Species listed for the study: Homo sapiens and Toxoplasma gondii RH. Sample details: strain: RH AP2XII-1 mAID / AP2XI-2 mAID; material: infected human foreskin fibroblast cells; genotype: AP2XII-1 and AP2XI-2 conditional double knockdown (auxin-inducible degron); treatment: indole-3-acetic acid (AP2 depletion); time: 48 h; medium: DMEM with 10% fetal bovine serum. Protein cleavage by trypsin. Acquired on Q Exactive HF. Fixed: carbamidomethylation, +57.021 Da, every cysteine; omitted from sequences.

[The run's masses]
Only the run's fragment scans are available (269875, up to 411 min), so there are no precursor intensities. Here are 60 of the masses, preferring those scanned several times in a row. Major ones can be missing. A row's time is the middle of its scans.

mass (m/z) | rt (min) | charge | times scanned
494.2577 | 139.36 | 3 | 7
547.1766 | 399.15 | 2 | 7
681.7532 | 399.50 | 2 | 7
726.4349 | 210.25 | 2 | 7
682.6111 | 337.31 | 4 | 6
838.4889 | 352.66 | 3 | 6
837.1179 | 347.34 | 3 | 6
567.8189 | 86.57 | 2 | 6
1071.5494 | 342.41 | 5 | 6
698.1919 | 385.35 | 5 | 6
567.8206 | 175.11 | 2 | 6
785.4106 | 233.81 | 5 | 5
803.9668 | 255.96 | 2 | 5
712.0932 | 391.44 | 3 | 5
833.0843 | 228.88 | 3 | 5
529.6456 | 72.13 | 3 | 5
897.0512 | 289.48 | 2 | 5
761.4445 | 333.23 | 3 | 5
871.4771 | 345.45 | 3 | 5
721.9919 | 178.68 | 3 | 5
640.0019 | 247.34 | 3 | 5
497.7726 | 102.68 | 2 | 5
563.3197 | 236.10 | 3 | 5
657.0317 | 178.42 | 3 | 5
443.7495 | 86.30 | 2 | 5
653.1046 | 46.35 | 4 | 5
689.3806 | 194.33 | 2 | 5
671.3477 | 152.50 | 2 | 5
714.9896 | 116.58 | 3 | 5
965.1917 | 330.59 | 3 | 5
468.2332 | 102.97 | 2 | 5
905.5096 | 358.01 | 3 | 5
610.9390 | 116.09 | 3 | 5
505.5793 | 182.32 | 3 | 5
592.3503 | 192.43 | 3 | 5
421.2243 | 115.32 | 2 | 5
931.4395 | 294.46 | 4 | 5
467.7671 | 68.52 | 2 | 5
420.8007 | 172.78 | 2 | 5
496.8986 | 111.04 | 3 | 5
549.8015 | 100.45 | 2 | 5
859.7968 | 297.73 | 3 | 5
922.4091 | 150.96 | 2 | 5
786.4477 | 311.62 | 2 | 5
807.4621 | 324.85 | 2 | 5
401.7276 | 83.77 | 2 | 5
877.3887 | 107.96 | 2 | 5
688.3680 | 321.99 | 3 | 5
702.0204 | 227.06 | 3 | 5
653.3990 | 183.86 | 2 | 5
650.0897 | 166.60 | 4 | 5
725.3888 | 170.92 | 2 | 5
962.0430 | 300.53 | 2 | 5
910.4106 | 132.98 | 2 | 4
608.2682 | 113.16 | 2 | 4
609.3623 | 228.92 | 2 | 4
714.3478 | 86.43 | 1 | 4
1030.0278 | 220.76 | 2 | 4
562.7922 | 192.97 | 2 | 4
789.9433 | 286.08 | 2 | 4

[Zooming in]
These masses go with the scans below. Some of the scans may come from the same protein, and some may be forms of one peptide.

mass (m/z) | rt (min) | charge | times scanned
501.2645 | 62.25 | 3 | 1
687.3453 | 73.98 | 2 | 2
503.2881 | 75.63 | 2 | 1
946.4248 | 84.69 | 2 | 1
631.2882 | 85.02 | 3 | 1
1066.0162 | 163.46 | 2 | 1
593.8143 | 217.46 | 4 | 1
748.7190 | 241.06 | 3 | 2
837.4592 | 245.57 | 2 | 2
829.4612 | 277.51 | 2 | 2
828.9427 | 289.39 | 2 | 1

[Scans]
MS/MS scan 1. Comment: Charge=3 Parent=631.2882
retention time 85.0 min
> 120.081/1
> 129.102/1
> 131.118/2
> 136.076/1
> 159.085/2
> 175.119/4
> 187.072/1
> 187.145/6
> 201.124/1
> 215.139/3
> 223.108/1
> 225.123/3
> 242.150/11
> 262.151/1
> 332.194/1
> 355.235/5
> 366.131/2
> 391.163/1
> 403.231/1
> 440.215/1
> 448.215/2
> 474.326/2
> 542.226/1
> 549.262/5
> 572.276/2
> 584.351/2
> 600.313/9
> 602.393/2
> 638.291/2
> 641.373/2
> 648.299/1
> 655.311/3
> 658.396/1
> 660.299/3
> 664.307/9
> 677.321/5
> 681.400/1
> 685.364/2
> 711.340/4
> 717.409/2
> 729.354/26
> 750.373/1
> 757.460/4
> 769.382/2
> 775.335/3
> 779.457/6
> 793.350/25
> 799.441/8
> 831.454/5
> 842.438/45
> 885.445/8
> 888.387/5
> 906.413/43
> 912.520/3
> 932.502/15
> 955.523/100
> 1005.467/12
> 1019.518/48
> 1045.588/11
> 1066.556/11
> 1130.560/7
Peaks accounted for: 175.12 = y1 +R, 262.15 = y2 +S, 448.22 = y4 +GE, 549.26 = y5 +T, 677.32 = y6 +Q, 1005.47 = y9 +VND, 187.07 = b2 +DA, 660.30 = y6-NH3, 888.39 = y8-H2O, 440.22 = b5-H2O
Interpretation: DAVTAGADWVNDQTGESR
Assignment confidence: strong
Also possible: -
Source protein: Dihydropteroate synthase (TGRH88_070590, O44030, Toxoplasma gondii)
Another precursor seems to contribute: TIITNDGATILK [z=2] - 215.14 = b2, 474.33 = y4, 831.45 = y8, 932.50 = y9, 1045.59 = y10

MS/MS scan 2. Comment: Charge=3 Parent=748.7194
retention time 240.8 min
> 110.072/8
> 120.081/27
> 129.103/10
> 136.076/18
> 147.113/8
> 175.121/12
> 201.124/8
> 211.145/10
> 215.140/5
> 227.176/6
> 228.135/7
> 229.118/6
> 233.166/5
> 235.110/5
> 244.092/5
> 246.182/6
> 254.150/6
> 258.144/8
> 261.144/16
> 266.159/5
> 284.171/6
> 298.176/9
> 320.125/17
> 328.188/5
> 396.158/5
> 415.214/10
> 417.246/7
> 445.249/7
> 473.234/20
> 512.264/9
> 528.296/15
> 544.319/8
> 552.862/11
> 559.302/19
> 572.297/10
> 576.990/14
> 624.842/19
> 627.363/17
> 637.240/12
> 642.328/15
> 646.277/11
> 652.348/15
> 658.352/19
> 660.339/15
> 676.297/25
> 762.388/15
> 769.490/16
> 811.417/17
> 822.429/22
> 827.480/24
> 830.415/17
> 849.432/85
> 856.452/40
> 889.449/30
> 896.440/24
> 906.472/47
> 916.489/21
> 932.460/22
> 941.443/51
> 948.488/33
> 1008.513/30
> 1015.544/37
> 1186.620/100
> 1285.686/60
Peaks accounted for: 147.11 = y1 +K, 284.17 = y2 +H, 415.21 = y3 +M, 528.30 = y4 +L, 627.36 = y5 +V, 827.48 = y7 +TV, 1015.54 = y9 +ST, 1186.62 = y11 +GN, 1285.69 = y12 +V, 244.09 = b3 +GGE, 129.10 = y1-H2O, 266.16 = y2-H2O, 941.44 = b10-H2O, 298.18 = int. PLS, 110.07 = H immonium, 120.08 = F immonium
Interpretation: GGEGDPLSFVVGNSTTVVLMHK
Assignment confidence: strong
Also possible: -
Source protein: Dihydropteroate synthase (TGRH88_070590, O44030, Toxoplasma gondii)

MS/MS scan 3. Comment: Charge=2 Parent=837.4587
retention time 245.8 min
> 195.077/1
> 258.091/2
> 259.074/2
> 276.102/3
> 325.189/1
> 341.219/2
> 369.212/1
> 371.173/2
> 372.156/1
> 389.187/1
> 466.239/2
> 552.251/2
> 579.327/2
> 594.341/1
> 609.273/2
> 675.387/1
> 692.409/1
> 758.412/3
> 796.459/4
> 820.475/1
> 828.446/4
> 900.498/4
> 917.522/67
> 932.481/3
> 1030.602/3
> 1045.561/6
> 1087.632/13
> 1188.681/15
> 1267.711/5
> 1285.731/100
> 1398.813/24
Peaks accounted for: 466.24 = y4, 579.33 = y5 +L, 692.41 = y6 +L, 820.48 = y7 +Q, 917.52 = y8 +P, 1030.60 = y9 +I, 1087.63 = y10 +G, 1188.68 = y11 +T, 1285.73 = y12 +P, 1398.81 = y13 +L, 276.10 = b2 +QM[Oxidation], 389.19 = b3 +L, 675.39 = y6-NH3, 900.50 = y8-NH3, 1267.71 = y12-H2O, 258.09 = b2-H2O, 259.07 = b2-NH3, 325.19 = b3-CH4SO, 371.17 = b3-H2O, 372.16 = b3-NH3, 828.45 = parent-H2O²⁺, 369.21 = int. LPTG
Interpretation: QM[Oxidation]LPTGIPQLLGFSR
Assignment confidence: very strong
Also possible: -
Source protein: Dihydropteroate synthase (TGRH88_070590, O44030, Toxoplasma gondii)

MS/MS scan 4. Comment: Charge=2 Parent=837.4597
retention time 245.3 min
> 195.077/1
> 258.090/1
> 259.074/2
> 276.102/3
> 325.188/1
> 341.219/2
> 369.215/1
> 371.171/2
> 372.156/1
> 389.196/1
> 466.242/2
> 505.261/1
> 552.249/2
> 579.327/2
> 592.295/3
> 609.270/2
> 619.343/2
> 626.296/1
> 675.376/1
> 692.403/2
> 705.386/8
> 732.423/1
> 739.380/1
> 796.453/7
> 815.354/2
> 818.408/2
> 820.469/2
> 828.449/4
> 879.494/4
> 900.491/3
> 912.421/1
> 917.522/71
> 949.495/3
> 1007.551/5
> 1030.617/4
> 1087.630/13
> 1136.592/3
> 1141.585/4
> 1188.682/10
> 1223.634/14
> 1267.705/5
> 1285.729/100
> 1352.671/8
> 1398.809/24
Same precursor as scan 3. Shared peaks include that scan's y4, y5, y7, y8, y10, y11, y12 and y13.
Peaks accounted for: 466.24 = y4, 579.33 = y5 +L, 820.47 = y7 +QL, 917.52 = y8 +P, 1087.63 = y10 +GI, 1188.68 = y11 +T, 1285.73 = y12 +P, 1398.81 = y13 +L, 276.10 = b2 +QM[Oxidation], 900.49 = y8-NH3, 258.09 = b2-H2O, 259.07 = b2-NH3, 325.19 = b3-CH4SO, 371.17 = b3-H2O, 372.16 = b3-NH3, 626.30 = b6-H2O, 739.38 = b7-H2O, 828.45 = parent-H2O²⁺, 369.22 = int. LPTG
Interpretation: QM[Oxidation]LPTGIPQLLGFSR
Assignment confidence: very strong
Also possible: -
Source protein: Dihydropteroate synthase (TGRH88_070590, O44030, Toxoplasma gondii)

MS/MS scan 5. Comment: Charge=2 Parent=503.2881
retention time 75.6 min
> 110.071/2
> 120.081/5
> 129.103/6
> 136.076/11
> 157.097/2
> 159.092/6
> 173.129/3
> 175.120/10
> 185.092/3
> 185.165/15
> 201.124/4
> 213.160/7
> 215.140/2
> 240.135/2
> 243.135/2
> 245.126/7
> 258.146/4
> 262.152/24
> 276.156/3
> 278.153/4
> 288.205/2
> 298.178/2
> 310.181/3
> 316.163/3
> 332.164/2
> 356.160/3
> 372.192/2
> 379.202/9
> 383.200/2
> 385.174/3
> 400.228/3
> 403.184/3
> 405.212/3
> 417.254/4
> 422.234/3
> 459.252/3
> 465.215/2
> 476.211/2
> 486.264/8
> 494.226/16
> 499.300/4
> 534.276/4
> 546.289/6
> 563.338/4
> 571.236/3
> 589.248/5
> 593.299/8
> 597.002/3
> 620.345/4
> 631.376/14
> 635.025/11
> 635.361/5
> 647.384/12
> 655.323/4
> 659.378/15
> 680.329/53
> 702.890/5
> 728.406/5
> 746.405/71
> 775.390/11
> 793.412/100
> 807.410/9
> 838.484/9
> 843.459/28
Peaks accounted for: 278.15 = y2 +MK, 379.20 = y3 +T, 494.23 = y4 +D, 593.30 = y5 +V, 680.33 = y6 +S, 793.41 = y7 +I, 213.16 = b2 +VI, 129.10 = y1-H2O, 476.21 = y4-H2O, 185.17 = a2, 403.18 = int. SVDT
Interpretation: VIISVDTMK
Assignment confidence: very strong
Also possible: -
Source protein: Dihydropteroate synthase (TGRH88_070590, O44030, Toxoplasma gondii)

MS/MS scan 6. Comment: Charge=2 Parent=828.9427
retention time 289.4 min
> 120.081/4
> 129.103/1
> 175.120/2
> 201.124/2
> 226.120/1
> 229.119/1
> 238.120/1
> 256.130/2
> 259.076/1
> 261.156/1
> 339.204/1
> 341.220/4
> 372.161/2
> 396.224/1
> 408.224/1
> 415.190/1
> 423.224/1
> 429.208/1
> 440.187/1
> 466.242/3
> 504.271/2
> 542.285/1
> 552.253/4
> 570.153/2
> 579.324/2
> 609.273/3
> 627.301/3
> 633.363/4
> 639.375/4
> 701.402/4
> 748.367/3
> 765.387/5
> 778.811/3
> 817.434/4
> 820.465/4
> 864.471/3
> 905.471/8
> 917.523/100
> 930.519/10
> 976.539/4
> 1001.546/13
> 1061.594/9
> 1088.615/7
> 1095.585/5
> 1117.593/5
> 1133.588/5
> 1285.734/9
Compared with scan 3, this peptide measures about 17.03 Da lighter. Shared peaks include scan 3's y4, y5, y7, y8 and y12. Shifted by that mass: scan 3's b2 to 259.08, b3 to 372.16.
Peaks accounted for: 175.12 = y1 +R, 466.24 = y4 +GFS, 579.32 = y5 +L, 820.47 = y7 +QL, 917.52 = y8 +P, 1285.73 = y12, 259.08 = b2 +[Gln->pyro-Glu]-QM[Oxidation], 372.16 = b3 +L, 552.25 = b5-H2O, 609.27 = b6-H2O, 226.12 = int. PQ, 238.12 = int. PTG-H2O, 256.13 = int. PTG, 339.20 = int. IPQ, 396.22 = int. GIPQ, 120.08 = F immonium
Interpretation: [Gln->pyro-Glu]-QM[Oxidation]LPTGIPQLLGFSR
Assignment confidence: very strong
Also possible: -
Source protein: Dihydropteroate synthase (TGRH88_070590, O44030, Toxoplasma gondii)

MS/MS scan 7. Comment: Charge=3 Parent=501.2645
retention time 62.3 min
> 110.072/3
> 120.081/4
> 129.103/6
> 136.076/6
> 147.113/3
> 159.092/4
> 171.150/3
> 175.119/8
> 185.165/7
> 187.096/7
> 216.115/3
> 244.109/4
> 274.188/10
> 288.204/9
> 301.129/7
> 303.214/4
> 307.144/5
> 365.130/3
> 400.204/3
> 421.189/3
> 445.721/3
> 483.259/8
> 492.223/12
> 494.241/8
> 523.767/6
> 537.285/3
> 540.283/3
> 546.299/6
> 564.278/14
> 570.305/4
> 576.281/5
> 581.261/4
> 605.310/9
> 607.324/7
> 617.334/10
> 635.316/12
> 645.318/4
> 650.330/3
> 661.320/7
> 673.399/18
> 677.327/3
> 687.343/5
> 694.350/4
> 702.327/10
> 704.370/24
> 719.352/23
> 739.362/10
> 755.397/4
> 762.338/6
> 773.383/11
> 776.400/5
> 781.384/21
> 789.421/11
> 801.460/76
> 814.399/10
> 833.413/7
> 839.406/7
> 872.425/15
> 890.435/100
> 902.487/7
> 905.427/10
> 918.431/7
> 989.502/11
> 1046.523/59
Peaks accounted for: 147.11 = y1 +K, 303.21 = y2 +R, 546.30 = y4 +QD, 617.33 = y5 +A, 704.37 = y6 +S, 833.41 = y7 +E, 890.44 = y8 +G, 445.72 = y8²⁺, 989.50 = y9 +V, 1046.52 = y10 +G, 523.77 = y10²⁺, 645.32 = y12²⁺ +GW, 129.10 = y1-H2O, 687.34 = y6-NH3, 872.43 = y8-H2O, 185.17 = a2, 301.13 = int. GWG, 159.09 = W immonium
Interpretation: LVGWGVGESAQDRK
Assignment confidence: very strong
Also possible: -
Source protein: Dihydropteroate synthase (TGRH88_070590, O44030, Toxoplasma gondii)

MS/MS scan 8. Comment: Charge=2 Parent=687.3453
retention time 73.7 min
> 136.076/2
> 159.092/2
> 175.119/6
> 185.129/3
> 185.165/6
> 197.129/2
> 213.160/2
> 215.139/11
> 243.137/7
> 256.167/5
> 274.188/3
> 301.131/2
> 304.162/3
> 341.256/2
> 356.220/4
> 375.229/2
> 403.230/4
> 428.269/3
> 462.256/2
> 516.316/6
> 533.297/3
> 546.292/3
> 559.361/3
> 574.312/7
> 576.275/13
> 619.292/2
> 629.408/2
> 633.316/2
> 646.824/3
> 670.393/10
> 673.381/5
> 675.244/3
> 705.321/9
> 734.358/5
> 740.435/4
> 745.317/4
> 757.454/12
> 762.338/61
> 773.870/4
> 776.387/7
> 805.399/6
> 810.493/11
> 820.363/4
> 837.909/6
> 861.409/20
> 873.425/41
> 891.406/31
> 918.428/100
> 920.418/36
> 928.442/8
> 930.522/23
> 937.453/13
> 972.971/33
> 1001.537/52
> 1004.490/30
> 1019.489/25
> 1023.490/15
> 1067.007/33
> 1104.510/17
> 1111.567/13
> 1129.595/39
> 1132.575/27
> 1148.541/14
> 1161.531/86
Against scan 7, this peptide measures about 128.10 Da lighter. Moved by the same mass: scan 7's y2 to 175.12 (y1 here), y6 to 576.28 (y5 here), y7 to 705.32 (y6 here), y8 to 762.34 (y7 here), y9 to 861.41 (y8 here).
Peaks accounted for: 175.12 = y1 +R, 576.28 = y5, 705.32 = y6 +E, 762.34 = y7 +G, 861.41 = y8 +V, 918.43 = y9 +G, 1104.51 = y10 +W, 1161.53 = y11 +G, 213.16 = b2 +LV, 745.32 = y7-NH3, 185.17 = a2, 301.13 = int. GWG, 159.09 = W immonium
Interpretation: LVGWGVGESAQDR
Assignment confidence: very strong
Also possible: -
Source protein: Dihydropteroate synthase (TGRH88_070590, O44030, Toxoplasma gondii)
Another precursor seems to contribute: LAALLDGGEASVEK [z=2] - 185.13 = b2, 256.17 = b3, 462.26 = y4, 533.30 = y5, 891.41 = y9, 1004.49 = y10

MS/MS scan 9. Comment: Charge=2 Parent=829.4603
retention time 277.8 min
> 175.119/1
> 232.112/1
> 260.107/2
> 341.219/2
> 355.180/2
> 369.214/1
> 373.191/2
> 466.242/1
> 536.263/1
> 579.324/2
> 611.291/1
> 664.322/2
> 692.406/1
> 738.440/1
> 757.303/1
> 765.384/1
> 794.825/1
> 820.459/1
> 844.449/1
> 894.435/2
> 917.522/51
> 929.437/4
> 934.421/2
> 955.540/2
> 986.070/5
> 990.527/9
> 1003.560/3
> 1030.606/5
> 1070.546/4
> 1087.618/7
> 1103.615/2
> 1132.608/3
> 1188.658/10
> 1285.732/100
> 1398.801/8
Compared with scan 3, the neutral mass is about 16.00 Da lighter. Shared peaks include that scan's y6, y7, y8, y9, y10, y11, y12 and y13. Moved by the same mass: scan 3's b2 to 260.11, b3 to 373.19.
Peaks accounted for: 175.12 = y1 +R, 466.24 = y4 +GFS, 579.32 = y5 +L, 692.41 = y6 +L, 820.46 = y7 +Q, 917.52 = y8 +P, 1030.61 = y9 +I, 1087.62 = y10 +G, 1188.66 = y11 +T, 1285.73 = y12 +P, 1398.80 = y13 +L, 260.11 = b2 +QM, 373.19 = b3 +L, 355.18 = b3-H2O, 611.29 = b6-NH3, 232.11 = a2, 369.21 = int. LPTG
Interpretation: QMLPTGIPQLLGFSR
Assignment confidence: very strong
Also possible: -
Source protein: Dihydropteroate synthase (TGRH88_070590, O44030, Toxoplasma gondii)

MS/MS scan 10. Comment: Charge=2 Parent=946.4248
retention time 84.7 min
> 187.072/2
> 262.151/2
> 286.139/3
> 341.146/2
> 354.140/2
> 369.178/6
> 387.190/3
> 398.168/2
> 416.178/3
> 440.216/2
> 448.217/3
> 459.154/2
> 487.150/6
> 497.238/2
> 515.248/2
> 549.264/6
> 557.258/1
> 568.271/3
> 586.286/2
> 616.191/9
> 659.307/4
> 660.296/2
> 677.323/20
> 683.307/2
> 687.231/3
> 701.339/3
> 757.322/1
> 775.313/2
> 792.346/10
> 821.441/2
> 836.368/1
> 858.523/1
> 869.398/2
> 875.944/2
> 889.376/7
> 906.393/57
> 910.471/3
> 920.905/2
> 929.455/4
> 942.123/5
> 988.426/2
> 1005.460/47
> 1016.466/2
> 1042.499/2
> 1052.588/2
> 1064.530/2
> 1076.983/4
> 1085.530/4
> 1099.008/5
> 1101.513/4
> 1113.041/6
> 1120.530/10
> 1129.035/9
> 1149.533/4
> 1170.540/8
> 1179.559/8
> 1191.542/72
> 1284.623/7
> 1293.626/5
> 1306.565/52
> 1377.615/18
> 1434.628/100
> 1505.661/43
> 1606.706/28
The same neutral mass as scan 1, in a different charge state and at about the same time. The peaks in common include that scan's b2, y2, y4, y5, y6 and y9.
Peaks accounted for: 262.15 = y2 +SR, 448.22 = y4 +GE, 549.26 = y5 +T, 677.32 = y6 +Q, 792.35 = y7 +D, 906.39 = y8 +N, 1005.46 = y9 +V, 1191.54 = y10 +W, 1306.57 = y11 +D, 1377.62 = y12 +A, 1434.63 = y13 +G, 1505.66 = y14 +A, 1606.71 = y15 +T, 187.07 = b2 +DA, 286.14 = b3 +V, 387.19 = b4 +T, 515.25 = b6 +AG, 586.29 = b7 +A, 659.31 = y6-H2O, 660.30 = y6-NH3, 889.38 = y8-NH3, 988.43 = y9-NH3, 369.18 = b4-H2O, 440.22 = b5-H2O, 497.24 = b6-H2O, 568.27 = b7-H2O, 683.31 = b8-H2O, 416.18 = int. QTGE
Interpretation: DAVTAGADWVNDQTGESR
Assignment confidence: very strong
Also possible: -
Source protein: Dihydropteroate synthase (TGRH88_070590, O44030, Toxoplasma gondii)

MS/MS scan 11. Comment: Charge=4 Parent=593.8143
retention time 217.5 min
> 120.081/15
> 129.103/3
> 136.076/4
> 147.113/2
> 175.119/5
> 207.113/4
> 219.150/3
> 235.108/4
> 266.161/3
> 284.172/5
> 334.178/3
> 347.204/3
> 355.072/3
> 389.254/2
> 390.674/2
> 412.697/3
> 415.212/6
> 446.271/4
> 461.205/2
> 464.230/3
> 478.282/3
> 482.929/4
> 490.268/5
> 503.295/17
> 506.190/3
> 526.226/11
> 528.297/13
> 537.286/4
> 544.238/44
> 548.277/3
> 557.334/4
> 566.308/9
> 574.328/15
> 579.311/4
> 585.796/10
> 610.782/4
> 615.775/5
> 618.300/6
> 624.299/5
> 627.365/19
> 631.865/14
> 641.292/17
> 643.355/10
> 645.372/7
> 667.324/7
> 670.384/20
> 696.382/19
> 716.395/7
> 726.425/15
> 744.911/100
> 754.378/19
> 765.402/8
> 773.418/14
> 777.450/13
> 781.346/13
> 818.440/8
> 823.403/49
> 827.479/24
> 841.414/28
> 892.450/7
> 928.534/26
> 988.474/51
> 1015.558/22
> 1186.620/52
Against scan 2, the neutral mass is about 128.09 Da heavier. The peaks in common include scan 2's y1, y2, y3, y4, y5, y7 and y9.
Peaks accounted for: 147.11 = y1 +K, 284.17 = y2 +H, 415.21 = y3 +M, 528.30 = y4 +L, 627.37 = y5 +V, 726.43 = y6 +V, 827.48 = y7 +T, 928.53 = y8 +T, 1015.56 = y9 +S, 643.36 = y12²⁺ +VGN, 544.24 = b6, 641.29 = b7 +P, 754.38 = b8 +L, 841.41 = b9 +S, 988.47 = b10 +F, 1186.62 = b12 +VV, 129.10 = y1-H2O, 266.16 = y2-H2O, 526.23 = b6-H2O, 823.40 = b9-H2O, 412.70 = b9-NH3²⁺, 207.11 = int. SF-CO, 235.11 = int. SF, 334.18 = int. SFV, 120.08 = F immonium
Interpretation: KGGEGDPLSFVVGNSTTVVLMHK
Assignment confidence: very strong
Also possible: -
Source protein: Dihydropteroate synthase (TGRH88_070590, O44030, Toxoplasma gondii)

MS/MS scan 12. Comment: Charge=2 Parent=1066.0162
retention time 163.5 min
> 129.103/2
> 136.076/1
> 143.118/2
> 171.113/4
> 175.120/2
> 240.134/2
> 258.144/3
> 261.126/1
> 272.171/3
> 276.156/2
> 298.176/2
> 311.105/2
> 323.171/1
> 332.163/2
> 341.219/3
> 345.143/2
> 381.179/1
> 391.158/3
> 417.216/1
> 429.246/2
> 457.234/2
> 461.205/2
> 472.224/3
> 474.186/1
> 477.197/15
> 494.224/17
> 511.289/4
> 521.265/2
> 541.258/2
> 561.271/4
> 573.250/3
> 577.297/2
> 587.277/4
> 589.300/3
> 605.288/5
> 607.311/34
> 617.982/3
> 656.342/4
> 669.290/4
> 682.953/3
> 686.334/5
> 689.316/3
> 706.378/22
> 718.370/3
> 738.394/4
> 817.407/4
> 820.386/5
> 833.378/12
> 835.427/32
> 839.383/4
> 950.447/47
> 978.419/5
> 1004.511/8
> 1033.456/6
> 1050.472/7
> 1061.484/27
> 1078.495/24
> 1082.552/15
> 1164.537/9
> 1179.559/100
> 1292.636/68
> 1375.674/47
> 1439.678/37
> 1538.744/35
Peaks accounted for: 276.16 = y2 +EK, 494.22 = y3 +W[Dioxidation], 607.31 = y4 +L, 706.38 = y5 +V, 835.43 = y6 +E, 950.45 = y7 +D, 1078.50 = y8 +Q, 1179.56 = y9 +T, 1292.64 = y10 +L, 1439.68 = y11 +M[Oxidation], 171.11 = b2 +AV, 341.22 = b4 +IG, 129.10 = y1-H2O, 258.14 = y2-H2O, 477.20 = y3-NH3, 589.30 = y4-H2O, 817.41 = y6-H2O, 1061.48 = y8-NH3, 1375.67 = y11-CH4SO, 1538.74 = y12-CH4SO, 511.29 = b6-H2O, 143.12 = a2, 261.13 = int. M[Oxidation]L, 311.11 = int. YM[Oxidation], 332.16 = int. LW[Dioxidation], 345.14 = int. TQD, 461.21 = int. LW[Dioxidation]E, 474.19 = int. TQDE, 136.08 = Y immonium
Interpretation: AVIGSTYM[Oxidation]LTQDEVLW[Dioxidation]EK
Assignment confidence: strong
Also possible: -
Source protein: Major vault protein (MVP, Q14764, Homo sapiens)

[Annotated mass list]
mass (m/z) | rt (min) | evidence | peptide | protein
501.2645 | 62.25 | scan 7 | LVGWGVGESAQDRK | Dihydropteroate synthase (O44030)
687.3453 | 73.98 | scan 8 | LVGWGVGESAQDR | Dihydropteroate synthase (O44030)
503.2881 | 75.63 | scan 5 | VIISVDTMK | Dihydropteroate synthase (O44030)
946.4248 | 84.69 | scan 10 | DAVTAGADWVNDQTGESR | Dihydropteroate synthase (O44030)
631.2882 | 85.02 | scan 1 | DAVTAGADWVNDQTGESR | Dihydropteroate synthase (O44030)
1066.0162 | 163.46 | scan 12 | AVIGSTYM[Oxidation]LTQDEVLW[Dioxidation]EK | MVP
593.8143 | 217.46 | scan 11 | KGGEGDPLSFVVGNSTTVVLMHK | Dihydropteroate synthase (O44030)
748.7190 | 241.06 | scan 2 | GGEGDPLSFVVGNSTTVVLMHK | Dihydropteroate synthase (O44030)
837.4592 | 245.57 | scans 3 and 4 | QM[Oxidation]LPTGIPQLLGFSR | Dihydropteroate synthase (O44030)
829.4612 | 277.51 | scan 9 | QMLPTGIPQLLGFSR | Dihydropteroate synthase (O44030)
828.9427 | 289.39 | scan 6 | [Gln->pyro-Glu]-QM[Oxidation]LPTGIPQLLGFSR | Dihydropteroate synthase (O44030)

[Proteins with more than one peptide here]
- Scans 1, 2, 3, 4, 5, 6, 7, 8, 9, 10 and 11: 7 peptides of Dihydropteroate synthase (TGRH88_070590, O44030, Toxoplasma gondii). These scans cover residues 523-531, 537-577, 645-659 and 662-675 of its 748 residues.